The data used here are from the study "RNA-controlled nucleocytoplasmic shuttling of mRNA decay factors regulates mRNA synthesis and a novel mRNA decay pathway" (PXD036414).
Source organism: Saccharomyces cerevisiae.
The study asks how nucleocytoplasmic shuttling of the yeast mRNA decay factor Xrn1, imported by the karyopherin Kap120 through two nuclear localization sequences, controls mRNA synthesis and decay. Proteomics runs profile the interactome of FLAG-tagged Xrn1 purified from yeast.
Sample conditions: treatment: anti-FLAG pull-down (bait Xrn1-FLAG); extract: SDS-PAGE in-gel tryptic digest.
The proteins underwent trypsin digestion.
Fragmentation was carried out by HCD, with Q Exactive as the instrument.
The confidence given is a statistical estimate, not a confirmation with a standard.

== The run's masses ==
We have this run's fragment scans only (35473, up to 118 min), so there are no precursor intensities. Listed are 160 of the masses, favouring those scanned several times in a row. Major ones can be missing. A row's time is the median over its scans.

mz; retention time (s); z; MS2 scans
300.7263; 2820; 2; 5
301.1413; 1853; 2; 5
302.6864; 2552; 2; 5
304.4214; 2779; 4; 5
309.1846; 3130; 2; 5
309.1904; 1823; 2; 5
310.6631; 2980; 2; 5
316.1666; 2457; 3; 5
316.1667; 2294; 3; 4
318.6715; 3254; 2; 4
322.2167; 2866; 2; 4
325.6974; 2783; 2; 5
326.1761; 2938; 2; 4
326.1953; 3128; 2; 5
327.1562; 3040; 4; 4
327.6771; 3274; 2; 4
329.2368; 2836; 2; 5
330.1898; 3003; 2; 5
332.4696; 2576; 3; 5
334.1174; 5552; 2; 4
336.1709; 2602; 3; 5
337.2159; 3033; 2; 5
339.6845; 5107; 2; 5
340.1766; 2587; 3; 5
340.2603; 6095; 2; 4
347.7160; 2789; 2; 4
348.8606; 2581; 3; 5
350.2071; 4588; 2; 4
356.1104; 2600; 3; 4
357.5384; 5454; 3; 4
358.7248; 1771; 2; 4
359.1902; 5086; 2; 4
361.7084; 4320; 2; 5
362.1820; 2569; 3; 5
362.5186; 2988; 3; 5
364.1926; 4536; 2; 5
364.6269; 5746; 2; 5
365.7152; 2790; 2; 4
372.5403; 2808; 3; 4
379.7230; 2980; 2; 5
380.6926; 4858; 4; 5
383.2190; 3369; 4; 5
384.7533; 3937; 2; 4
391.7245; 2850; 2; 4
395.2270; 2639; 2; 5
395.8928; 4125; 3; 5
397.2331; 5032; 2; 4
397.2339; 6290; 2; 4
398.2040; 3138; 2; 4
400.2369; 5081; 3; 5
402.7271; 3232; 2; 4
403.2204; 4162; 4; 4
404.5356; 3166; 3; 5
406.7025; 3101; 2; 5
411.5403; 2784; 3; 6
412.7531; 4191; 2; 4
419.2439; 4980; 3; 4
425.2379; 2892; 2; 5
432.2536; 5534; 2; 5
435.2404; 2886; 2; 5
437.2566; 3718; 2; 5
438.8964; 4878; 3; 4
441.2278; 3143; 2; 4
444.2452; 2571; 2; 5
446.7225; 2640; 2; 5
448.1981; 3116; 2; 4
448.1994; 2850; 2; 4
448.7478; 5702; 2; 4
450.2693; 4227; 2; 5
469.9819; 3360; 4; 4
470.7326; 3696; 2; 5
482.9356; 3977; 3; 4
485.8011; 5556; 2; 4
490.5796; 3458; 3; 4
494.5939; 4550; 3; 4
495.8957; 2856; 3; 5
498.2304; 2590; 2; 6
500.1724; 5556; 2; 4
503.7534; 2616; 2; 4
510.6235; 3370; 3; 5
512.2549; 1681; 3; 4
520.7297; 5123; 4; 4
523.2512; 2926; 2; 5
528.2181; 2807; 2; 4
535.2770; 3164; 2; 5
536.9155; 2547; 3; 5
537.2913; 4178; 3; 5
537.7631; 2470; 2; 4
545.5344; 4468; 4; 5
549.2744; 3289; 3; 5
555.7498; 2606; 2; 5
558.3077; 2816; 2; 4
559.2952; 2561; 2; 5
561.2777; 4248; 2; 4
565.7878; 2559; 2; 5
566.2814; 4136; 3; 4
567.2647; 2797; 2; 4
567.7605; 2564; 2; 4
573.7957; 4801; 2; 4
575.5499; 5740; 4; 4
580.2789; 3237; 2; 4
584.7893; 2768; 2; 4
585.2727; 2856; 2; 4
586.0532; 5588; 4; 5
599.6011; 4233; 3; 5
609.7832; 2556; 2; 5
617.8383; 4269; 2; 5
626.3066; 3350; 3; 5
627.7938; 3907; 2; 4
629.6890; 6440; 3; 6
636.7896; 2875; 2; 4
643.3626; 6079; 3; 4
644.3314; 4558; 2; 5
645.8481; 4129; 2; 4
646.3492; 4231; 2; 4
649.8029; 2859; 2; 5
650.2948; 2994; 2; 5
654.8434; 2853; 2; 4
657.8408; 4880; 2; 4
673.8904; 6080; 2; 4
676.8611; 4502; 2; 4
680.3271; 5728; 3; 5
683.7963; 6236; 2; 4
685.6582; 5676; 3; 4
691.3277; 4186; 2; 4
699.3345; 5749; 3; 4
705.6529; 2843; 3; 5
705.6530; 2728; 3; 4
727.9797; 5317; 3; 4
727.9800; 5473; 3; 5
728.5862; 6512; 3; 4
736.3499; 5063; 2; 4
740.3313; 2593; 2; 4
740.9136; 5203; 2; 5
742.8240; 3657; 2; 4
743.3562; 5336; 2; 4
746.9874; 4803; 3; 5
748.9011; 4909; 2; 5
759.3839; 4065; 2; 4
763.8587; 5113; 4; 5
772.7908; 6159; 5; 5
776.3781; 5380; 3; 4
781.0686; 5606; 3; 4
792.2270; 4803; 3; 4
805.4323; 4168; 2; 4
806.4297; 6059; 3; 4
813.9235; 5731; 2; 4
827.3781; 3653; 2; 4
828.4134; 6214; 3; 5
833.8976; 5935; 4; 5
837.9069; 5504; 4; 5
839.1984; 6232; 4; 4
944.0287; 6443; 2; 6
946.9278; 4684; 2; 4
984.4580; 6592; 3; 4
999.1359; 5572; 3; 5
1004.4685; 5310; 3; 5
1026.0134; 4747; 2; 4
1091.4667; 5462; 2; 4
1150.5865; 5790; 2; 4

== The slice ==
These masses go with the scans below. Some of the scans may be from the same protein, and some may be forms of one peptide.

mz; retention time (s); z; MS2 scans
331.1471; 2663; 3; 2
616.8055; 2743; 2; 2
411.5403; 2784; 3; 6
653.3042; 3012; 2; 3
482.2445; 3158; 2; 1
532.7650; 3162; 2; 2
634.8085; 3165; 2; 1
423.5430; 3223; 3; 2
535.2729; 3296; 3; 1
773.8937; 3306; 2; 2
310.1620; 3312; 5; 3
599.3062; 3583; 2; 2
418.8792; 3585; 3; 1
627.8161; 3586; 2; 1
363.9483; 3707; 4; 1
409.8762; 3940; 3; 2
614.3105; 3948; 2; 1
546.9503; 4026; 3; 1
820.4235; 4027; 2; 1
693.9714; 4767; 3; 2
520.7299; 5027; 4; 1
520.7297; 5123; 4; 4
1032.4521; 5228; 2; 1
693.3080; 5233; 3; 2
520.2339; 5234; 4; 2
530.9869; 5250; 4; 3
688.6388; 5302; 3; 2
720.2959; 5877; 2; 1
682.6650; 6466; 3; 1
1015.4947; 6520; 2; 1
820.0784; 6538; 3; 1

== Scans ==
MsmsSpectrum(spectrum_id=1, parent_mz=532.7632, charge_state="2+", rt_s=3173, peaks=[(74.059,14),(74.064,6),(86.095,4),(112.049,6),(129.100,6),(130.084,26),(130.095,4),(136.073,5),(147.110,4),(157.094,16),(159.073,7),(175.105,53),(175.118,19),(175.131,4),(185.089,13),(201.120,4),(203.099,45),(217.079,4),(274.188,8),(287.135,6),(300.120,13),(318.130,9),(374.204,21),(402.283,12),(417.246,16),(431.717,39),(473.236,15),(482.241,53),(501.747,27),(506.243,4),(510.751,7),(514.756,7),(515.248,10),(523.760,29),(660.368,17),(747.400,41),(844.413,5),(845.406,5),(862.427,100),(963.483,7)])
Putative peptide: TTDSEEKVR
Posterior probability: 0.99
Protein: 5'-3' exoribonuclease 1 (XRN1, P22147)
Matched peaks: 175.118 = y1 | 274.188 = y2 | 402.283 = y3 | 660.368 = y5 | 747.400 = y6 | 374.204 = y6^2 | 862.427 = y7 | 431.717 = y7^2 | 963.483 = y8 | 482.241 = y8^2 | 318.130 = b3 | 844.413 = y7-H2O | 845.406 = y7-NH3 | 473.236 = y8-H2O^2 | 300.120 = b3-H2O | 74.059 = a1 | 523.760 = precursor-H2O^2

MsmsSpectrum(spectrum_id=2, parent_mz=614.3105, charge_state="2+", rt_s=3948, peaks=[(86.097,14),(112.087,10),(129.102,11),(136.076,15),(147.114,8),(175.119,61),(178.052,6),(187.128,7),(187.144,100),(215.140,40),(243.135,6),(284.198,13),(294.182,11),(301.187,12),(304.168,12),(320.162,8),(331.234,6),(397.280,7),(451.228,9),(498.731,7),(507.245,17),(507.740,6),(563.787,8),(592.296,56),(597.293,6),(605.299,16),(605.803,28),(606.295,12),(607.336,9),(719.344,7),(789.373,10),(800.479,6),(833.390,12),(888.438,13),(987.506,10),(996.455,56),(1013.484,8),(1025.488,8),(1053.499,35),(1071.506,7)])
Putative peptide: TIYNERFER
Posterior probability: 0.99
Protein: 5'-3' exoribonuclease 1 (XRN1, P22147)
Matched peaks: 175.119 = y1 | 451.228 = y3 | 607.336 = y4 | 1013.484 = y7 | 507.245 = y7^2 | 563.787 = y8^2 | 215.140 = b2 | 1053.499 = b8 | 719.344 = y5-NH3 | 833.390 = y6-NH3 | 996.455 = y7-NH3 | 498.731 = y7-NH3^2 | 187.144 = a2 | 605.299 = precursor-H2O^2 | 605.803 = precursor-NH3^2 | 86.097 = imm(L/I) | 112.087 = imm(R-NH3) | 136.076 = imm(Y)

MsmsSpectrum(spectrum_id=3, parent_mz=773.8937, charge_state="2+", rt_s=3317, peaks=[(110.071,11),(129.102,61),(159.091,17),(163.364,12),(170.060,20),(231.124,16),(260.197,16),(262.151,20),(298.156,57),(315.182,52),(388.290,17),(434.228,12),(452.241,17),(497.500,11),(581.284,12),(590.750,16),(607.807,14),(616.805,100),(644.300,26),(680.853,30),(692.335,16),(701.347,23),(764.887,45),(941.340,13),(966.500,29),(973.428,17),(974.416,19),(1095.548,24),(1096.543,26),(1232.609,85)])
Putative peptide: WKHEYYHDKLK
Posterior probability: 0.99
Protein: 5'-3' exoribonuclease 1 (XRN1, P22147)
Matched peaks: 260.197 = y2 | 388.290 = y3 | 966.500 = y7 | 1095.548 = y8 | 1232.609 = y9 | 616.805 = y9^2 | 680.853 = y10^2 | 315.182 = b2 | 452.241 = b3 | 581.284 = b4 | 644.300 = b9^2 | 129.102 = y1-H2O | 607.807 = y9-H2O^2 | 298.156 = b2-NH3 | 434.228 = b3-H2O | 692.335 = b10-NH3^2 | 764.887 = precursor-H2O^2 | 110.071 = imm(H) | 159.091 = imm(W) | 1096.543 = y8 iso1

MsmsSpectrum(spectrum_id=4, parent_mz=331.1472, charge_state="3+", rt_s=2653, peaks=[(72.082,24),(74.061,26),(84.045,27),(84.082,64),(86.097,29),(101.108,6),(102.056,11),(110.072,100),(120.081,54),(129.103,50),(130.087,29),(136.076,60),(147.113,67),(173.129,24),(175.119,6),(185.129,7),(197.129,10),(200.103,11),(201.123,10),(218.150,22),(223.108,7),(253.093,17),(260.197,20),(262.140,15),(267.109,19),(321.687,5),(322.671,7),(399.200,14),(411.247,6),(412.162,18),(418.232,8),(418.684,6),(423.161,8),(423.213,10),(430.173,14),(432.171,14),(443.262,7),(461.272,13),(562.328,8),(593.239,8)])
Putative peptide: HEYYHDK
Posterior probability: 0.99
Protein: 5'-3' exoribonuclease 1 (XRN1, P22147)
Matched peaks: 147.113 = y1 | 74.061 = y1^2 | 262.140 = y2 | 399.200 = y3 | 200.103 = y3^2 | 267.109 = b2 | 430.173 = b3 | 593.239 = b4 | 423.161 = b6^2 | 129.103 = y1-H2O | 130.087 = y1-NH3 | 418.684 = y6-H2O^2 | 412.162 = b3-H2O | 253.093 = internal-HD | 84.045 = imm(E-H2O) | 84.082 = imm(K-NH3) | 101.108 = imm(K) | 102.056 = imm(E) | 110.072 = imm(H) | 136.076 = imm(Y)

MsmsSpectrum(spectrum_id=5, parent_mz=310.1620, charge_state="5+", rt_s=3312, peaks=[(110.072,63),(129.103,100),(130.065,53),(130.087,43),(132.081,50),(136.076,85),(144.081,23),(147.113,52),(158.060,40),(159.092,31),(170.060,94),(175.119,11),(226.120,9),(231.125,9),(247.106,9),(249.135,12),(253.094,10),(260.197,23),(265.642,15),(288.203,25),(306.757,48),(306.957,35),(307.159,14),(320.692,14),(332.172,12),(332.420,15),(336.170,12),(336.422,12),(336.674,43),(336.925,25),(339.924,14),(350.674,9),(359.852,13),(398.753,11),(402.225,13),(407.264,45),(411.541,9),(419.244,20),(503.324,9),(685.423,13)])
Putative peptide: WKHEYYHDKLK
Posterior probability: 0.99
Protein: 5'-3' exoribonuclease 1 (XRN1, P22147)
Matched peaks: 147.113 = y1 | 260.197 = y2 | 503.324 = y4 | 320.692 = y5^2 | 402.225 = y6^2 | 411.541 = y9^3 | 129.103 = y1-H2O | 130.087 = y1-NH3 | 306.757 = precursor-NH3^5 | 110.072 = imm(H) | 136.076 = imm(Y) | 159.092 = imm(W) | 306.957 = precursor-NH3^5 iso1 | 307.159 = precursor-NH3^5 iso2

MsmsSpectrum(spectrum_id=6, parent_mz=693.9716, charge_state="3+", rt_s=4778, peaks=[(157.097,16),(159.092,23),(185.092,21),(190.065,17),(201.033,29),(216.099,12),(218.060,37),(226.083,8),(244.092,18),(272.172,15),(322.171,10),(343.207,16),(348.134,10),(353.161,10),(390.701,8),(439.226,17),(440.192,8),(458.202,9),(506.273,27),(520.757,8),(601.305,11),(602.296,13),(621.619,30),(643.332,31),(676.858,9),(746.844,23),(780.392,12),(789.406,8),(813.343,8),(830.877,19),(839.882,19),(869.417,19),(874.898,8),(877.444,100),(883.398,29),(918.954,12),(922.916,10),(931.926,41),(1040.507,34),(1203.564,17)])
Putative peptide: GC[Carbamidomethyl]PSWSW[Oxidation]YYPHHYAPR
Posterior probability: 0.70
Protein: 5'-3' exoribonuclease 1 (XRN1, P22147), if the peptide is right
Matched peaks: 272.172 = y2 | 343.207 = y3 | 506.273 = y4 | 643.332 = y5 | 322.171 = y5^2 | 780.392 = y6 | 390.701 = y6^2 | 877.444 = y7 | 439.226 = y7^2 | 1040.507 = y8 | 520.757 = y8^2 | 1203.564 = y9 | 746.844 = y11^2 | 839.882 = y12^2 | 883.398 = y13^2 | 931.926 = y14^2 | 621.619 = y14^3 | 218.060 = b2 | 830.877 = y12-H2O^2 | 922.916 = y14-H2O^2 | 190.065 = a2 | 157.097 = internal-PS-CO | 185.092 = internal-PS | 458.202 = internal-PSWS | 159.092 = imm(W)

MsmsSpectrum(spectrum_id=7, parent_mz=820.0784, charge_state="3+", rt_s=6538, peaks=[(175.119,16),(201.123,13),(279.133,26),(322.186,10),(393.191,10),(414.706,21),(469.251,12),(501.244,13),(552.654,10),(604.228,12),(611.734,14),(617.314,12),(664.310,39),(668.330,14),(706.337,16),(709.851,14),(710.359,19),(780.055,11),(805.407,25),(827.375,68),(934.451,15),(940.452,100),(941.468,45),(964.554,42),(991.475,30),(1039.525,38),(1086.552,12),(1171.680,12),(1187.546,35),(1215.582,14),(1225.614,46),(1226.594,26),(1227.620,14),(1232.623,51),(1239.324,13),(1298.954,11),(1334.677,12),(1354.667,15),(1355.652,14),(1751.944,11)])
Putative peptide: DLAKDYVEGLQWVLYYYYR isolated at M+1
Posterior probability: 0.99
Protein: 5'-3' exoribonuclease 1 (XRN1, P22147)
Matched peaks: 175.119 = y1 | 501.244 = y3 | 664.310 = y4 | 827.375 = y5 | 940.452 = y6 | 1039.525 = y7 | 1225.614 = y8 | 706.337 = b6 | 805.407 = b7 | 934.451 = b8 | 991.475 = b9 | 1232.623 = b11 | 709.851 = b12^2 | 1086.552 = b10-H2O | 1215.582 = b11-NH3 | 201.123 = a2 | 710.359 = b12^2 iso1

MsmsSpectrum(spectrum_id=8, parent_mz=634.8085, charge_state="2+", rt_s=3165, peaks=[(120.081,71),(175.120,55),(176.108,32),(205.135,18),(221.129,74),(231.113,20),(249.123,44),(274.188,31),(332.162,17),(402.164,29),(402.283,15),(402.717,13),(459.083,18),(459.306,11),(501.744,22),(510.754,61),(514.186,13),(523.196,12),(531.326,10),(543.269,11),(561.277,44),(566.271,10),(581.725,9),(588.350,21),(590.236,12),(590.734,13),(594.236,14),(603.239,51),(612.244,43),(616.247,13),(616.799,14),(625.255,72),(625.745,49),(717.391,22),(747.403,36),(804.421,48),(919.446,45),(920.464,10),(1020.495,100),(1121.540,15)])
Putative peptide: FTTDSEEK[Carbamidomethyl]VR
Posterior probability: 0.40
Runners-up: FTTDSEE[Carbamidomethyl]KVR (0.20); FTTDSE[Carbamidomethyl]EKVR (0.15)
Protein: 5'-3' exoribonuclease 1 (XRN1, P22147), if the peptide is right
Matched peaks (best match): 175.120 = y1 | 274.188 = y2 | 459.306 = y3 | 588.350 = y4 | 717.391 = y5 | 804.421 = y6 | 402.717 = y6^2 | 919.446 = y7 | 1020.495 = y8 | 510.754 = y8^2 | 1121.540 = y9 | 561.277 = y9^2 | 249.123 = b2 | 501.744 = y8-H2O^2 | 231.113 = b2-H2O | 332.162 = b3-H2O | 221.129 = a2 | 120.081 = imm(F)

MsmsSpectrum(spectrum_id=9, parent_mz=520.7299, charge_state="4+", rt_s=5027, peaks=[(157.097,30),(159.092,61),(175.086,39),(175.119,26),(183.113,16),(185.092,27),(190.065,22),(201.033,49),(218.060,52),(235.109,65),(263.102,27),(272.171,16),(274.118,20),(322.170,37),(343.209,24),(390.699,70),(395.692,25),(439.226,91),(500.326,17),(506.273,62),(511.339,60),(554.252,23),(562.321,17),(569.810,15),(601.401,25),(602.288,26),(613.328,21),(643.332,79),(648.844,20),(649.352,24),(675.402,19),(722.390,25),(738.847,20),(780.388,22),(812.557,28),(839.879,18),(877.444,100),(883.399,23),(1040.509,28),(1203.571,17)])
Putative peptide: GC[Carbamidomethyl]PSW[Oxidation]SWYYPHHYAPR
Posterior probability: 0.70
Runners-up: GC[Carbamidomethyl]PSWSW[Oxidation]YYPHHYAPR (0.05)
Protein: 5'-3' exoribonuclease 1 (XRN1, P22147), if the peptide is right
Matched peaks (best match): 175.119 = y1 | 272.171 = y2 | 343.209 = y3 | 506.273 = y4 | 643.332 = y5 | 322.170 = y5^2 | 780.388 = y6 | 390.699 = y6^2 | 877.444 = y7 | 439.226 = y7^2 | 1040.509 = y8 | 1203.571 = y9 | 602.288 = y9^2 | 738.847 = y11^2 | 839.879 = y12^2 | 883.399 = y13^2 | 218.060 = b2 | 190.065 = a2 | 157.097 = internal-PS-CO | 185.092 = internal-PS | 235.109 = internal-YA | 274.118 = internal-SW | 159.092 = imm(W)

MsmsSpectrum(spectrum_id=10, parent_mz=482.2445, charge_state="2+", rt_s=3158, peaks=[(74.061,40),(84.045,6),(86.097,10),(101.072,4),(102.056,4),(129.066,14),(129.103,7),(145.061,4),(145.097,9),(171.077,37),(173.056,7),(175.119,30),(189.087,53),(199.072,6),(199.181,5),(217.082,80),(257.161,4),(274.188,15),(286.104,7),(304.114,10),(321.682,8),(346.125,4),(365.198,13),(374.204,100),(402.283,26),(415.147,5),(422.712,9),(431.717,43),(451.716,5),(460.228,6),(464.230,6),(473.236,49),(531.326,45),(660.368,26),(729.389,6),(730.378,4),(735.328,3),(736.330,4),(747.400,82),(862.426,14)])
Compared with scan 1, the neutral mass is about 101.04 Da lighter. Shared peaks include scan 1's y1, y2, y3, y5, y6, y6^2, y7 and y7^2.
Putative peptide: TDSEEKVR
Posterior probability: 0.90
Protein: 5'-3' exoribonuclease 1 (XRN1, P22147)
Matched peaks: 175.119 = y1 | 274.188 = y2 | 402.283 = y3 | 531.326 = y4 | 660.368 = y5 | 747.400 = y6 | 374.204 = y6^2 | 862.426 = y7 | 431.717 = y7^2 | 217.082 = b2 | 304.114 = b3 | 257.161 = y2-NH3 | 321.682 = y5-H2O^2 | 729.389 = y6-H2O | 730.378 = y6-NH3 | 365.198 = y6-H2O^2 | 422.712 = y7-H2O^2 | 199.072 = b2-H2O | 286.104 = b3-H2O | 415.147 = b4-H2O | 74.061 = a1 | 189.087 = a2 | 473.236 = precursor-H2O^2 | 346.125 = internal-SEE | 84.045 = imm(E-H2O) | 102.056 = imm(E)

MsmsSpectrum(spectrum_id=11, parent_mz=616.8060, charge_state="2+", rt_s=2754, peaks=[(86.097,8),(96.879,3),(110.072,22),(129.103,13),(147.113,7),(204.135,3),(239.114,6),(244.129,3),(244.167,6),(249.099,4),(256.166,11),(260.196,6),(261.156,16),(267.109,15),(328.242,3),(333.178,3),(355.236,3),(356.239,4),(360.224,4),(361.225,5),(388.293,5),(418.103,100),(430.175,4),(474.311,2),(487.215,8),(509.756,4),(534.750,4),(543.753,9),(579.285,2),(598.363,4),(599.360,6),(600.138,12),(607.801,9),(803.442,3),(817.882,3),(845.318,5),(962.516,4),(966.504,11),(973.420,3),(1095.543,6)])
Against scan 4, the neutral mass is about 241.18 Da heavier. Recurring here: that scan's b2, b3 and y1. Shifted by that mass, divided by the ion's charge: scan 4's b6^2 to 543.753 (b8^2 here).
Putative peptide: HEYYHDKLK
Posterior probability: 0.99
Protein: 5'-3' exoribonuclease 1 (XRN1, P22147)
Matched peaks: 147.113 = y1 | 260.196 = y2 | 388.293 = y3 | 803.442 = y6 | 966.504 = y7 | 1095.543 = y8 | 267.109 = b2 | 430.175 = b3 | 845.318 = b6 | 973.420 = b7 | 487.215 = b7^2 | 543.753 = b8^2 | 129.103 = y1-H2O | 249.099 = b2-H2O | 534.750 = b8-H2O^2 | 239.114 = a2 | 607.801 = precursor-H2O^2 | 86.097 = imm(L/I) | 110.072 = imm(H)

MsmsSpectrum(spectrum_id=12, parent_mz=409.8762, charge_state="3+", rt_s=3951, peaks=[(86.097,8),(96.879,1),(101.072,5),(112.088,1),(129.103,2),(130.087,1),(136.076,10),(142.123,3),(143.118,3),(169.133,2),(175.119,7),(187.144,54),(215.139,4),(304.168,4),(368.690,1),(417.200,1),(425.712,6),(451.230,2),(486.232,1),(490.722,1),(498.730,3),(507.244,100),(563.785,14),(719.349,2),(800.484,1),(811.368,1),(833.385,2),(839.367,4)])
Same neutral mass as scan 2, at another charge and at about the same time. Recurring here: that scan's b2, y1, y3, y7^2 and y8^2.
Putative peptide: TIYNERFER
Posterior probability: 0.99
Protein: 5'-3' exoribonuclease 1 (XRN1, P22147)
Matched peaks: 175.119 = y1 | 451.230 = y3 | 304.168 = y4^2 | 368.690 = y5^2 | 425.712 = y6^2 | 507.244 = y7^2 | 563.785 = y8^2 | 215.139 = b2 | 719.349 = y5-NH3 | 833.385 = y6-NH3 | 417.200 = y6-NH3^2 | 498.730 = y7-NH3^2 | 187.144 = a2 | 86.097 = imm(L/I) | 112.088 = imm(R-NH3) | 136.076 = imm(Y)

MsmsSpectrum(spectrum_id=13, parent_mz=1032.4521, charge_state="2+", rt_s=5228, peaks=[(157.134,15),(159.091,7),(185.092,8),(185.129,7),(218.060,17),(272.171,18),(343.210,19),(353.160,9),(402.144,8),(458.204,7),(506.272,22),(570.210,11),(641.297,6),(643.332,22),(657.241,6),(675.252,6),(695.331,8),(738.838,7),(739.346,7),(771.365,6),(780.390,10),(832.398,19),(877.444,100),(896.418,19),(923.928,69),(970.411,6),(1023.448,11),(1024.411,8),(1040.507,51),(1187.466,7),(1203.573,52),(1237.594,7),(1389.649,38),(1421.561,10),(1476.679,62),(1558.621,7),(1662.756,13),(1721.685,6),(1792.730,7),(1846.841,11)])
Putative peptide: GC[Carbamidomethyl]PSWSWYYPHHYAPR
Posterior probability: 0.99
Protein: 5'-3' exoribonuclease 1 (XRN1, P22147)
Matched peaks: 272.171 = y2 | 343.210 = y3 | 506.272 = y4 | 643.332 = y5 | 780.390 = y6 | 877.444 = y7 | 1040.507 = y8 | 1203.573 = y9 | 1389.649 = y10 | 695.331 = y10^2 | 1476.679 = y11 | 738.838 = y11^2 | 1662.756 = y12 | 1846.841 = y14 | 923.928 = y14^2 | 218.060 = b2 | 402.144 = b4 | 675.252 = b6 | 1024.411 = b8 | 1187.466 = b9 | 1421.561 = b11 | 1558.621 = b12 | 1721.685 = b13 | 1792.730 = b14 | 570.210 = b5-H2O | 657.241 = b6-H2O | 1023.448 = precursor-H2O^2 | 185.092 = internal-PS | 458.204 = internal-PSWS | 159.091 = imm(W) | 739.346 = y11^2 iso1

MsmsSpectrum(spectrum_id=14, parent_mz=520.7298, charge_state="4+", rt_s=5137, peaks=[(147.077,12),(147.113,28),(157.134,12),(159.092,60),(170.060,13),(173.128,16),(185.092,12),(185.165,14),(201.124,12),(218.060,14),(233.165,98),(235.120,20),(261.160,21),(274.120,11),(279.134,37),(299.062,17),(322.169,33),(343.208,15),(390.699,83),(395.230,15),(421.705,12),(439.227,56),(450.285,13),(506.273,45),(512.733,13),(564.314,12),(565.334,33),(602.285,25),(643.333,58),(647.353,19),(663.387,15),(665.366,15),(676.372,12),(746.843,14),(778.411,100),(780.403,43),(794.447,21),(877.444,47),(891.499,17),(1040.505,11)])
Relative to scan 13, this peptide measures about 16.00 Da heavier. Shared peaks include that scan's b2, y3, y4, y5, y7 and y8. Shifted by that mass, divided by the ion's charge: that scan's y11^2 to 746.843.
Putative peptide: GC[Carbamidomethyl]PSWSW[Oxidation]YYPHHYAPR
Posterior probability: 0.70
Protein: 5'-3' exoribonuclease 1 (XRN1, P22147), if the peptide is right
Matched peaks: 343.208 = y3 | 506.273 = y4 | 643.333 = y5 | 322.169 = y5^2 | 390.699 = y6^2 | 877.444 = y7 | 439.227 = y7^2 | 1040.505 = y8 | 602.285 = y9^2 | 746.843 = y11^2 | 218.060 = b2 | 185.092 = internal-PS | 235.120 = internal-PH | 274.120 = internal-SW | 159.092 = imm(W)

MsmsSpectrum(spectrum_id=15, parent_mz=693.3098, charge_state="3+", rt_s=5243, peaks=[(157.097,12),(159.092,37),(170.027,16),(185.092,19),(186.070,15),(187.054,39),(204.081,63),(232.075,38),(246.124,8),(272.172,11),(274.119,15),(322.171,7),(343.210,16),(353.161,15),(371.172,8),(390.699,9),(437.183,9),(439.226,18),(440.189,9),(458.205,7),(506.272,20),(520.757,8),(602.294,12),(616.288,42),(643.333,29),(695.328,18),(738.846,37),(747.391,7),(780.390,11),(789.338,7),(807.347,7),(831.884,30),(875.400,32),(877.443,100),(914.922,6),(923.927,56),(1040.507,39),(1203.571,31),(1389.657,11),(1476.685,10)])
Compared with scan 13, this peptide measures about 14.02 Da heavier. The peaks in common include that scan's y7, y8, y9, y10, y10^2, y11, y11^2 and y14^2. Shifted by that mass: that scan's b2 to 232.075.
Putative peptide: GC[Propionamide]PSWSWYYPHHYAPR
Posterior probability: 0.75
Protein: 5'-3' exoribonuclease 1 (XRN1, P22147), if the peptide is right
Matched peaks: 272.172 = y2 | 343.210 = y3 | 506.272 = y4 | 643.333 = y5 | 322.171 = y5^2 | 780.390 = y6 | 390.699 = y6^2 | 877.443 = y7 | 439.226 = y7^2 | 1040.507 = y8 | 520.757 = y8^2 | 1203.571 = y9 | 602.294 = y9^2 | 1389.657 = y10 | 695.328 = y10^2 | 1476.685 = y11 | 738.846 = y11^2 | 831.884 = y12^2 | 875.400 = y13^2 | 923.927 = y14^2 | 616.288 = y14^3 | 232.075 = b2 | 914.922 = y14-H2O^2 | 204.081 = a2 | 157.097 = internal-PS-CO | 185.092 = internal-PS | 246.124 = internal-SW-CO | 274.119 = internal-SW | 353.161 = internal-PSW-H2O | 371.172 = internal-PSW | 437.183 = internal-SWY | 458.205 = internal-PSWS | 807.347 = internal-PSWSWY | 159.092 = imm(W)

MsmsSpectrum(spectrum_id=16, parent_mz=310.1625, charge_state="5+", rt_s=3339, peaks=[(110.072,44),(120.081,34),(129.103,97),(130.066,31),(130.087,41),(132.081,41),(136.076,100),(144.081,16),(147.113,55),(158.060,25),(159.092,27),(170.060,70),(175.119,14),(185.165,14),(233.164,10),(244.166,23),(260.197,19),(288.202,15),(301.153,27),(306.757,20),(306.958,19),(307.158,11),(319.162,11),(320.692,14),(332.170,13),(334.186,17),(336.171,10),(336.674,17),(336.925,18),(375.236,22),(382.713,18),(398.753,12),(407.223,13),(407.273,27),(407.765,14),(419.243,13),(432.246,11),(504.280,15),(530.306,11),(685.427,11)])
Same precursor as scan 5 and at about the same time. The peaks in common include scan 5's y1, y2 and y5^2.
Putative peptide: WKHEYYHDKLK
Posterior probability: 0.90
Protein: 5'-3' exoribonuclease 1 (XRN1, P22147)
Matched peaks: 147.113 = y1 | 260.197 = y2 | 320.692 = y5^2 | 129.103 = y1-H2O | 130.087 = y1-NH3 | 306.757 = precursor-NH3^5 | 110.072 = imm(H) | 136.076 = imm(Y) | 159.092 = imm(W) | 306.958 = precursor-NH3^5 iso1 | 307.158 = precursor-NH3^5 iso2

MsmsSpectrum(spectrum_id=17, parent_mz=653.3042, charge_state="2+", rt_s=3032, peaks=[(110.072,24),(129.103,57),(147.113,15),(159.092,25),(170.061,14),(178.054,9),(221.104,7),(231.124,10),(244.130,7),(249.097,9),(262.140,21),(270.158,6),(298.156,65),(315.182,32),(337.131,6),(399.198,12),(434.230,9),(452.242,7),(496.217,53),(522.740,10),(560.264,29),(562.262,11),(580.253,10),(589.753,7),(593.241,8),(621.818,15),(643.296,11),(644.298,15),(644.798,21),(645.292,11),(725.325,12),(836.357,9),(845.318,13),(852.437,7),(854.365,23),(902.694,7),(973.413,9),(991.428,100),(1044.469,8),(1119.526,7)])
Compared with scan 3, this peptide measures about 241.18 Da lighter. Recurring here: that scan's b2 and b3. Moved by the same mass, divided by the ion's charge: scan 3's y3 to 147.113 (y1 here), y7 to 725.325 (y5 here), y8 to 854.365 (y6 here), y9 to 991.428 (y7 here), y9^2 to 496.217 (y7^2 here).
Putative peptide: WKHEYYHDK
Posterior probability: 0.99
Protein: 5'-3' exoribonuclease 1 (XRN1, P22147)
Matched peaks: 147.113 = y1 | 262.140 = y2 | 399.198 = y3 | 562.262 = y4 | 725.325 = y5 | 854.365 = y6 | 991.428 = y7 | 496.217 = y7^2 | 1119.526 = y8 | 560.264 = y8^2 | 315.182 = b2 | 452.242 = b3 | 1044.469 = b7 | 522.740 = b7^2 | 580.253 = b8^2 | 129.103 = y1-H2O | 244.130 = y2-H2O | 836.357 = y6-H2O | 973.413 = y7-H2O | 298.156 = b2-NH3 | 434.230 = b3-H2O | 644.298 = precursor-H2O^2 | 644.798 = precursor-NH3^2 | 110.072 = imm(H) | 159.092 = imm(W)

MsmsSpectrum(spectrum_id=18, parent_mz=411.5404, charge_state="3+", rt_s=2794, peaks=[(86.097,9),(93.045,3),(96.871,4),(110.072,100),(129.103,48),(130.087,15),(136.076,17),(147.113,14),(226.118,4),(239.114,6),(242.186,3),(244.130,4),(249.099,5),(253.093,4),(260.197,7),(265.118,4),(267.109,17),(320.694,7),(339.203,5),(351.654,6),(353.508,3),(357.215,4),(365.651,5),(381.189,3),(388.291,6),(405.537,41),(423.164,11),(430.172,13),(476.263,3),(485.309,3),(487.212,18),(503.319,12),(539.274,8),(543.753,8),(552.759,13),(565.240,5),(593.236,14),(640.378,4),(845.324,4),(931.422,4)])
Same neutral mass as scan 11, at another charge. Shared peaks include that scan's b2, b3, b6, b7^2, b8^2, y1, y2 and y3.
Putative peptide: HEYYHDKLK
Posterior probability: 0.99
Protein: 5'-3' exoribonuclease 1 (XRN1, P22147)
Matched peaks: 147.113 = y1 | 260.197 = y2 | 388.291 = y3 | 503.319 = y4 | 640.378 = y5 | 320.694 = y5^2 | 267.109 = b2 | 430.172 = b3 | 593.236 = b4 | 365.651 = b5^2 | 845.324 = b6 | 423.164 = b6^2 | 487.212 = b7^2 | 543.753 = b8^2 | 129.103 = y1-H2O | 130.087 = y1-NH3 | 242.186 = y2-H2O | 485.309 = y4-H2O | 539.274 = y8-H2O^2 | 249.099 = b2-H2O | 239.114 = a2 | 565.240 = a4 | 405.537 = precursor-H2O^3 | 244.130 = internal-DK | 253.093 = internal-HD | 357.215 = internal-DKL | 381.189 = internal-HDK | 86.097 = imm(L/I) | 110.072 = imm(H) | 136.076 = imm(Y)

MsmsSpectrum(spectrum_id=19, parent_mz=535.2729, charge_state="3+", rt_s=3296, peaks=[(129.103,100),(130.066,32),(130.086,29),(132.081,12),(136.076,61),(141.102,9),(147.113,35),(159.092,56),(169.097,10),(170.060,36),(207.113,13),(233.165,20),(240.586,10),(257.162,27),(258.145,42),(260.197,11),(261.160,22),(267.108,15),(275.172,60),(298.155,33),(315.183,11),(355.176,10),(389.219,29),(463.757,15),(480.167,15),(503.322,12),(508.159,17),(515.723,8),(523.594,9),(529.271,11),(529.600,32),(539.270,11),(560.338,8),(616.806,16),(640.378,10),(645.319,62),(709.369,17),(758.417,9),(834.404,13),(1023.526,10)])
Putative peptide: WKH[Carbamidomethyl]EYYHDKLK
Posterior probability: 0.25
Runners-up: WKHEYYH[Carbamidomethyl]DKLK (0.10); WKHEYYHDK[Carbamidomethyl]LK (0.10); WKHE[Carbamidomethyl]YYHDKLK (0.10)
Protein: 5'-3' exoribonuclease 1 (XRN1, P22147), if the peptide is right
Matched peaks (best match): 147.113 = y1 | 260.197 = y2 | 503.322 = y4 | 640.378 = y5 | 645.319 = y9^2 | 709.369 = y10^2 | 315.183 = b2 | 129.103 = y1-H2O | 130.086 = y1-NH3 | 539.270 = y8-H2O^2 | 298.155 = b2-NH3 | 529.271 = precursor-H2O^3 | 529.600 = precursor-NH3^3 | 136.076 = imm(Y) | 159.092 = imm(W)

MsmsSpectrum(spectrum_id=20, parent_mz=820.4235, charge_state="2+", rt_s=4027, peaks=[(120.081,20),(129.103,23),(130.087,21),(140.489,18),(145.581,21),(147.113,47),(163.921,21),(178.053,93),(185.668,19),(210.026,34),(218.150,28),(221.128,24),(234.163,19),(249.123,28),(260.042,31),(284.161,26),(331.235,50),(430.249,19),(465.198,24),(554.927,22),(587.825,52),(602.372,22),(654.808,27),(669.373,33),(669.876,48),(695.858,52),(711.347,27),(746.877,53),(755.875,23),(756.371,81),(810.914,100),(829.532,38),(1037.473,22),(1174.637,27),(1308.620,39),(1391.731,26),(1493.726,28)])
Putative peptide: FTTDSEEKVRDLAK isolated at M+1
Posterior probability: 0.99
Protein: 5'-3' exoribonuclease 1 (XRN1, P22147)
Matched peaks: 147.113 = y1 | 218.150 = y2 | 331.235 = y3 | 602.372 = y5 | 829.532 = y7 | 1174.637 = y10 | 587.825 = y10^2 | 695.858 = y12^2 | 249.123 = b2 | 465.198 = b4 | 1037.473 = b9 | 1308.620 = b11 | 654.808 = b11^2 | 711.347 = b12^2 | 746.877 = b13^2 | 129.103 = y1-H2O | 130.087 = y1-NH3 | 221.128 = a2 | 810.914 = precursor-H2O^2 | 120.081 = imm(F)

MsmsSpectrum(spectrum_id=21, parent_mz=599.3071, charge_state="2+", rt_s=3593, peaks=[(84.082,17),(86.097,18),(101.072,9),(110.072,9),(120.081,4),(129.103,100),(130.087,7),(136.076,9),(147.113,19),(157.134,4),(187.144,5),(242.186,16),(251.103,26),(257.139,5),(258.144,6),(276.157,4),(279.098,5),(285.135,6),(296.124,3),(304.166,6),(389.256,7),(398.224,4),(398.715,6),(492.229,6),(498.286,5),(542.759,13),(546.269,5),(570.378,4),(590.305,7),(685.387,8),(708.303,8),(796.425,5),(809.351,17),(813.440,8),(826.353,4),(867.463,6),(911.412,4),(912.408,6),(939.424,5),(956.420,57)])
Putative peptide: LKFTTDSEEK
Posterior probability: 0.99
Protein: 5'-3' exoribonuclease 1 (XRN1, P22147)
Matched peaks: 147.113 = y1 | 276.157 = y2 | 492.229 = y4 | 708.303 = y6 | 809.351 = y7 | 956.420 = y8 | 542.759 = y9^2 | 242.186 = b2 | 389.256 = b3 | 129.103 = y1-H2O | 130.087 = y1-NH3 | 258.144 = y2-H2O | 590.305 = precursor-H2O^2 | 84.082 = imm(K-NH3) | 86.097 = imm(L/I) | 120.081 = imm(F)

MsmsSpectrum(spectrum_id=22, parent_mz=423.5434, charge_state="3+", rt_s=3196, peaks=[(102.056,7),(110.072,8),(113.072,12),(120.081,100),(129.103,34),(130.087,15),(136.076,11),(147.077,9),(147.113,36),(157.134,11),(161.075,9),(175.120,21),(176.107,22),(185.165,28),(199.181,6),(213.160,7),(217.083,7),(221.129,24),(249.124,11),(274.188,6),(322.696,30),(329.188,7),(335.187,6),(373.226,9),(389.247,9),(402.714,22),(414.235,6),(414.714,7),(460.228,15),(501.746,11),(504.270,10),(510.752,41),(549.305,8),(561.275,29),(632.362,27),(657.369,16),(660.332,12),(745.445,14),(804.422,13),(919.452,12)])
Putative peptide: FTTDSEEK[Carbamidomethyl]VR
Posterior probability: 0.45
Runners-up: FTTDSEE[Carbamidomethyl]KVR (0.15); FTTDSE[Carbamidomethyl]EKVR (0.15)
Protein: 5'-3' exoribonuclease 1 (XRN1, P22147), if the peptide is right
Matched peaks (best match): 175.120 = y1 | 274.188 = y2 | 804.422 = y6 | 402.714 = y6^2 | 919.452 = y7 | 460.228 = y7^2 | 510.752 = y8^2 | 561.275 = y9^2 | 249.124 = b2 | 501.746 = y8-H2O^2 | 221.129 = a2 | 217.083 = internal-TD | 414.235 = internal-EK[Carbamidomethyl]V | 102.056 = imm(E) | 120.081 = imm(F)

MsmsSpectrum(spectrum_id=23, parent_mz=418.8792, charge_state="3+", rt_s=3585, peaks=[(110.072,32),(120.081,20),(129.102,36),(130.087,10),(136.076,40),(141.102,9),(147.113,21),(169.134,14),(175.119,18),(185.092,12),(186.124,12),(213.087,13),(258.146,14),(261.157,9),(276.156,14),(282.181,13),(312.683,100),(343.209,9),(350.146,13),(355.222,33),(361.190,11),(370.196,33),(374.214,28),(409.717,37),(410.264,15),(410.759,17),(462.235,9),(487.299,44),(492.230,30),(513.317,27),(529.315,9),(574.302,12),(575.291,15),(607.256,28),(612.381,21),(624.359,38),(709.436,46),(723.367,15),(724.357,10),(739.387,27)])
Putative peptide: LK[Carbamidomethyl]FTTDSEEK
Posterior probability: 0.25
Runners-up: [Carbamidomethyl]-LKFTTDSEEK (0.15)
Protein: 5'-3' exoribonuclease 1 (XRN1, P22147), if the peptide is right
Matched peaks (best match): 147.113 = y1 | 276.156 = y2 | 492.230 = y4 | 607.256 = y5 | 129.102 = y1-H2O | 130.087 = y1-NH3 | 258.146 = y2-H2O | 282.181 = b2-NH3 | 141.102 = b2-H2O^2 | 529.315 = b4-H2O | 120.081 = imm(F)

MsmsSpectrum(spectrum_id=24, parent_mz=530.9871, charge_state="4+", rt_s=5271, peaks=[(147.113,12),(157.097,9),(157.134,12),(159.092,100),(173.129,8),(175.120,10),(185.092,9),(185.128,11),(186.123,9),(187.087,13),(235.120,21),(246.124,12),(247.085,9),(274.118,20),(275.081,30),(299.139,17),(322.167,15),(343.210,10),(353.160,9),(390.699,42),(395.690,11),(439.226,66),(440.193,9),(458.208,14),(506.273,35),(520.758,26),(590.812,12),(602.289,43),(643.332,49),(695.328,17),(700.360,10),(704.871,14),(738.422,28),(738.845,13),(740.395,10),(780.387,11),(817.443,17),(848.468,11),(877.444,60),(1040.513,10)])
Putative peptide: unassigned

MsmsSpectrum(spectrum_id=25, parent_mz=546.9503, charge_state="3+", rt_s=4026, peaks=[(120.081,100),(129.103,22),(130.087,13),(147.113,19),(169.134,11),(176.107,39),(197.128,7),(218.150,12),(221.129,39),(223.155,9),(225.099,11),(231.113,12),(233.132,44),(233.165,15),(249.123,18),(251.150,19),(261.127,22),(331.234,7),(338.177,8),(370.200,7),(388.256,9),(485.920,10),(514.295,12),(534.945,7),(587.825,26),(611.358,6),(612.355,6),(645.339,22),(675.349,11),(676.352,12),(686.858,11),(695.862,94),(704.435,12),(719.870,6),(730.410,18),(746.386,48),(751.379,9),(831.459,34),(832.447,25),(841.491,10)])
Putative peptide: FTTDSEEKVRDLAK
Posterior probability: 0.99
Protein: 5'-3' exoribonuclease 1 (XRN1, P22147)
Matched peaks: 147.113 = y1 | 218.150 = y2 | 331.234 = y3 | 587.825 = y10^2 | 645.339 = y11^2 | 695.862 = y12^2 | 746.386 = y13^2 | 249.123 = b2 | 129.103 = y1-H2O | 130.087 = y1-NH3 | 686.858 = y12-H2O^2 | 231.113 = b2-H2O | 221.129 = a2 | 120.081 = imm(F)

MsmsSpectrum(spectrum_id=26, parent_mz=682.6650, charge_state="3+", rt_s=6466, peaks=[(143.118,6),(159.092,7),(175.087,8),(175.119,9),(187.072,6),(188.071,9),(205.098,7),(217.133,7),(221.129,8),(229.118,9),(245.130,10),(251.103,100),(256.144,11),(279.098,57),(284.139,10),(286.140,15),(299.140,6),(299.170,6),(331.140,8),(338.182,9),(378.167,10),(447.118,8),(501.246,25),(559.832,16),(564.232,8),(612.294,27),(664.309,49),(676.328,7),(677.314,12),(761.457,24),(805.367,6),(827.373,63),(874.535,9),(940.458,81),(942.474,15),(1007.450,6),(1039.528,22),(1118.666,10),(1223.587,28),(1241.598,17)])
Putative peptide: DYVEGLQW[Oxidation]VLYYYYR
Posterior probability: 0.90
Protein: 5'-3' exoribonuclease 1 (XRN1, P22147)
Matched peaks: 175.119 = y1 | 338.182 = y2 | 501.246 = y3 | 664.309 = y4 | 827.373 = y5 | 940.458 = y6 | 1039.528 = y7 | 1241.598 = y8 | 279.098 = b2 | 378.167 = b3 | 564.232 = b5 | 677.314 = b6 | 805.367 = b7 | 1007.450 = b8 | 251.103 = a2 | 187.072 = internal-EG | 229.118 = internal-VE | 286.140 = internal-VEG | 299.170 = internal-GLQ | 331.140 = internal-QW[Oxidation] | 159.092 = imm(W)

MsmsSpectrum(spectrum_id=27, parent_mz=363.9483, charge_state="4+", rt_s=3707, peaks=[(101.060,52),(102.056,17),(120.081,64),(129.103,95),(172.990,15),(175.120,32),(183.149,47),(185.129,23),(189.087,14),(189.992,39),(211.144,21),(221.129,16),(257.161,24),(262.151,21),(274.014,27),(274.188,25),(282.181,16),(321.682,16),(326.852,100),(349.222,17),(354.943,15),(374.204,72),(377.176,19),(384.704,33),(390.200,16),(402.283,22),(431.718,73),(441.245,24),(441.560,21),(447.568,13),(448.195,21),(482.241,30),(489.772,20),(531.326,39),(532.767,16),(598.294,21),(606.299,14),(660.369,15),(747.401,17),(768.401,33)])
Relative to scan 21, the neutral mass is about 255.16 Da heavier. Moved by the same mass: that scan's y1 to 402.283 (y3 here), y2 to 531.326 (y4 here), y4 to 747.401 (y6 here).
Putative peptide: LKFTTDSEEKVR
Posterior probability: 0.99
Protein: 5'-3' exoribonuclease 1 (XRN1, P22147)
Matched peaks: 175.120 = y1 | 274.188 = y2 | 402.283 = y3 | 531.326 = y4 | 660.369 = y5 | 747.401 = y6 | 374.204 = y6^2 | 431.718 = y7^2 | 482.241 = y8^2 | 532.767 = y9^2 | 606.299 = y10^2 | 257.161 = y2-NH3 | 321.682 = y5-H2O^2 | 102.056 = imm(E) | 120.081 = imm(F)

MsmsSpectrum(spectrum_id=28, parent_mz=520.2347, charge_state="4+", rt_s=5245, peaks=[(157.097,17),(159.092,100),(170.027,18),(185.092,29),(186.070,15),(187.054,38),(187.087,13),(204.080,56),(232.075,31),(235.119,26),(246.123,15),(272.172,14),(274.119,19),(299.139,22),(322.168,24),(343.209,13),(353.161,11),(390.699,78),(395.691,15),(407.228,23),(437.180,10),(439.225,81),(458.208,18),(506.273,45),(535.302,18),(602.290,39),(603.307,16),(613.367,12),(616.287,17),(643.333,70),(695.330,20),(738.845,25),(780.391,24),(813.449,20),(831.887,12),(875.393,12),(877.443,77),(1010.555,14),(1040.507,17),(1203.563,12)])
Against scan 13, this peptide measures about 14.02 Da heavier. Shared peaks include that scan's y4, y5, y6, y7, y8, y9, y10^2 and y11^2. Moved by the same mass: that scan's b2 to 232.075.
Putative peptide: GC[Propionamide]PSWSWYYPHHYAPR
Posterior probability: 0.75
Protein: 5'-3' exoribonuclease 1 (XRN1, P22147), if the peptide is right
Matched peaks: 272.172 = y2 | 343.209 = y3 | 506.273 = y4 | 643.333 = y5 | 322.168 = y5^2 | 780.391 = y6 | 390.699 = y6^2 | 877.443 = y7 | 439.225 = y7^2 | 1040.507 = y8 | 1203.563 = y9 | 602.290 = y9^2 | 695.330 = y10^2 | 738.845 = y11^2 | 831.887 = y12^2 | 875.393 = y13^2 | 616.287 = y14^3 | 232.075 = b2 | 204.080 = a2 | 157.097 = internal-PS-CO | 185.092 = internal-PS | 235.119 = internal-PH | 246.123 = internal-SW-CO | 274.119 = internal-SW | 437.180 = internal-SWY | 159.092 = imm(W)

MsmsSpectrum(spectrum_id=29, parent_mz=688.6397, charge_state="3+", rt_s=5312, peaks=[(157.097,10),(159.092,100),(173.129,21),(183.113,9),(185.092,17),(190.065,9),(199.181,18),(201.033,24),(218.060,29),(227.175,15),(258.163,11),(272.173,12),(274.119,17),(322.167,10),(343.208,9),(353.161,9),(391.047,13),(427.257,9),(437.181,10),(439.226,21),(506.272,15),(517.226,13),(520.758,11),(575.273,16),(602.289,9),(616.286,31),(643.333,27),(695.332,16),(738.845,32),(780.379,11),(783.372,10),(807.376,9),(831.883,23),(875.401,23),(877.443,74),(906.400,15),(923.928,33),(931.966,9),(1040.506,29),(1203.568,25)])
The same neutral mass as scan 13, at another charge. Shared peaks include that scan's y4, y5, y7, y8, y9, y10^2, y11^2 and y14^2.
Putative peptide: GC[Carbamidomethyl]PSWSWYYPHHYAPR
Posterior probability: 0.99
Protein: 5'-3' exoribonuclease 1 (XRN1, P22147)
Matched peaks: 272.173 = y2 | 343.208 = y3 | 506.272 = y4 | 643.333 = y5 | 322.167 = y5^2 | 877.443 = y7 | 439.226 = y7^2 | 1040.506 = y8 | 520.758 = y8^2 | 1203.568 = y9 | 602.289 = y9^2 | 695.332 = y10^2 | 738.845 = y11^2 | 831.883 = y12^2 | 875.401 = y13^2 | 923.928 = y14^2 | 616.286 = y14^3 | 218.060 = b2 | 190.065 = a2 | 157.097 = internal-PS-CO | 185.092 = internal-PS | 274.119 = internal-SW | 437.181 = internal-SWY | 159.092 = imm(W)

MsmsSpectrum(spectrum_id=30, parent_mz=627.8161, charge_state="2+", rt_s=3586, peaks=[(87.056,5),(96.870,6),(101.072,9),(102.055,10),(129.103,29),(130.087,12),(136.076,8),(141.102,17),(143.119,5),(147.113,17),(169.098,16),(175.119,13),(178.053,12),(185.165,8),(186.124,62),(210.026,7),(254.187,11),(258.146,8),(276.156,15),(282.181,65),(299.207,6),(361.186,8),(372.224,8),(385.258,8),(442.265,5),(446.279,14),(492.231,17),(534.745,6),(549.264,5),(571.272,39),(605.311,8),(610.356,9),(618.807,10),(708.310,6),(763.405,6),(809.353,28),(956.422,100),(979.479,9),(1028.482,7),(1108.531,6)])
Against scan 21, this peptide measures about 57.02 Da heavier. Shared peaks include that scan's y1, y2, y4, y6, y7 and y8. Moved by the same mass, divided by the ion's charge: that scan's b2 to 299.207, b3 to 446.279, y9^2 to 571.272.
Putative peptide: LK[Carbamidomethyl]FTTDSEEK
Posterior probability: 0.70
Protein: 5'-3' exoribonuclease 1 (XRN1, P22147), if the peptide is right
Matched peaks: 147.113 = y1 | 276.156 = y2 | 492.231 = y4 | 708.310 = y6 | 809.353 = y7 | 956.422 = y8 | 571.272 = y9^2 | 299.207 = b2 | 446.279 = b3 | 763.405 = b6 | 979.479 = b8 | 1108.531 = b9 | 129.103 = y1-H2O | 130.087 = y1-NH3 | 258.146 = y2-H2O | 282.181 = b2-NH3 | 618.807 = precursor-H2O^2 | 102.055 = imm(E)

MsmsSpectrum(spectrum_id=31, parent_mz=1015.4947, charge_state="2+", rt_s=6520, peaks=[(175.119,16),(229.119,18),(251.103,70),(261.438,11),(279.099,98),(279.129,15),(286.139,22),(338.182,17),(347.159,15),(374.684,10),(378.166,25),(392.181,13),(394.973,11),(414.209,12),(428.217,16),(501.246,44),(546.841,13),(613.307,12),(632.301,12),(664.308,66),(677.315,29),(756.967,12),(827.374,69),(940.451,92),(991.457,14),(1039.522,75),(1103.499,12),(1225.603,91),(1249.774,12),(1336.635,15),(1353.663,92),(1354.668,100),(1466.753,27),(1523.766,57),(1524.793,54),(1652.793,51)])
Against scan 26, this peptide measures about 16.00 Da lighter. Shared peaks include that scan's b6, y1, y2, y3, y4, y5, y6 and y7. Shifted by that mass: that scan's b8 to 991.457, y8 to 1225.603.
Putative peptide: DYVEGLQWVLYYYYR
Posterior probability: 0.99
Protein: 5'-3' exoribonuclease 1 (XRN1, P22147)
Matched peaks: 175.119 = y1 | 338.182 = y2 | 501.246 = y3 | 664.308 = y4 | 827.374 = y5 | 940.451 = y6 | 1039.522 = y7 | 1225.603 = y8 | 613.307 = y8^2 | 1353.663 = y9 | 1466.753 = y10 | 1523.766 = y11 | 1652.793 = y12 | 279.099 = b2 | 378.166 = b3 | 677.315 = b6 | 991.457 = b8 | 1336.635 = y9-NH3 | 251.103 = a2 | 229.119 = internal-VE | 286.139 = internal-VEG | 392.181 = internal-YVE | 428.217 = internal-EGLQ | 1354.668 = y9 iso1

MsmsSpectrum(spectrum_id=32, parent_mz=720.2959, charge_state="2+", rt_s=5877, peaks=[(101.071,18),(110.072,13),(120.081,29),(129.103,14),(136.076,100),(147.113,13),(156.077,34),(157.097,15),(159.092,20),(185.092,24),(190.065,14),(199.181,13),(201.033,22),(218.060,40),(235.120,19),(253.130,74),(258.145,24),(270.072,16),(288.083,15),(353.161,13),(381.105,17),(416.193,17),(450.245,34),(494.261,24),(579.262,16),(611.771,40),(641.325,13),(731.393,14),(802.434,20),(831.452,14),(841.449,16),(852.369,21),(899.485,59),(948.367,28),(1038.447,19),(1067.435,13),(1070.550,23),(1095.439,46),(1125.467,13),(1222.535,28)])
Against scan 13, the neutral mass is about 624.31 Da lighter. The peaks in common include that scan's b2. Moved by the same mass: scan 13's y6 to 156.077 (y1 here), y7 to 253.130 (y2 here), y8 to 416.193 (y3 here), y9 to 579.262 (y4 here), y11 to 852.369 (y6 here).
Putative peptide: GC[Carbamidomethyl]PSWSWYYPH
Posterior probability: 0.99
Protein: 5'-3' exoribonuclease 1 (XRN1, P22147)
Matched peaks: 156.077 = y1 | 253.130 = y2 | 416.193 = y3 | 579.262 = y4 | 852.369 = y6 | 1038.447 = y7 | 1222.535 = y9 | 611.771 = y9^2 | 218.060 = b2 | 235.120 = y2-H2O | 190.065 = a2 | 157.097 = internal-PS-CO | 185.092 = internal-PS | 110.072 = imm(H) | 136.076 = imm(Y) | 159.092 = imm(W)

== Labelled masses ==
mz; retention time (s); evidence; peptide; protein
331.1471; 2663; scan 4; HEYYHDK; XRN1
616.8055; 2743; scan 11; HEYYHDKLK; XRN1
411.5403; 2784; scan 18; HEYYHDKLK; XRN1
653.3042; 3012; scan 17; WKHEYYHDK; XRN1
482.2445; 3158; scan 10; TDSEEKVR; XRN1
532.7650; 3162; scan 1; TTDSEEKVR; XRN1
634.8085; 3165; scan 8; FTTDSEEK[Carbamidomethyl]VR (only a guess); XRN1, if the peptide is right
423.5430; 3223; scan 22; FTTDSEEK[Carbamidomethyl]VR (only a guess); XRN1, if the peptide is right
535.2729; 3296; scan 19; WKH[Carbamidomethyl]EYYHDKLK (only a guess); XRN1, if the peptide is right
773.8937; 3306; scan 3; WKHEYYHDKLK; XRN1
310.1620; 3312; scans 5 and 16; WKHEYYHDKLK; XRN1
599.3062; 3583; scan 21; LKFTTDSEEK; XRN1
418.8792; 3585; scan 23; LK[Carbamidomethyl]FTTDSEEK (only a guess); XRN1, if the peptide is right
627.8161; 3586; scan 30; LK[Carbamidomethyl]FTTDSEEK (uncertain); XRN1, if the peptide is right
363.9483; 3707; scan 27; LKFTTDSEEKVR; XRN1
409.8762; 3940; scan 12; TIYNERFER; XRN1
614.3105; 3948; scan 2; TIYNERFER; XRN1
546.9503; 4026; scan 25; FTTDSEEKVRDLAK; XRN1
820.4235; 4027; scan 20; FTTDSEEKVRDLAK isolated at M+1; XRN1
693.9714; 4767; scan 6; GC[Carbamidomethyl]PSWSW[Oxidation]YYPHHYAPR (uncertain); XRN1, if the peptide is right
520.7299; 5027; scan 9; GC[Carbamidomethyl]PSW[Oxidation]SWYYPHHYAPR (uncertain); XRN1, if the peptide is right
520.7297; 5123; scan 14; GC[Carbamidomethyl]PSWSW[Oxidation]YYPHHYAPR (uncertain); XRN1, if the peptide is right
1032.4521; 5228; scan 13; GC[Carbamidomethyl]PSWSWYYPHHYAPR; XRN1
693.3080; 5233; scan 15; GC[Propionamide]PSWSWYYPHHYAPR (uncertain); XRN1, if the peptide is right
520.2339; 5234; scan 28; GC[Propionamide]PSWSWYYPHHYAPR (uncertain); XRN1, if the peptide is right
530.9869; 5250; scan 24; not assigned; -
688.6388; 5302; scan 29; GC[Carbamidomethyl]PSWSWYYPHHYAPR; XRN1
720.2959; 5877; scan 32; GC[Carbamidomethyl]PSWSWYYPH; XRN1
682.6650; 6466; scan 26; DYVEGLQW[Oxidation]VLYYYYR; XRN1
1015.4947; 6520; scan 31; DYVEGLQWVLYYYYR; XRN1
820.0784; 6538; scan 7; DLAKDYVEGLQWVLYYYYR isolated at M+1; XRN1

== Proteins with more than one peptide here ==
- Scans 1, 2, 3, 4, 5, 7, 10, 11, 12, 13, 16, 17, 18, 20, 21, 25, 26, 27, 29, 31 and 32: 14 peptides of 5'-3' exoribonuclease 1 (XRN1, P22147). These scans cover residues 502-566 of its 1528 residues. Scans 6, 8, 9, 14, 15, 19, 22, 23, 28 and 30 may belong here too.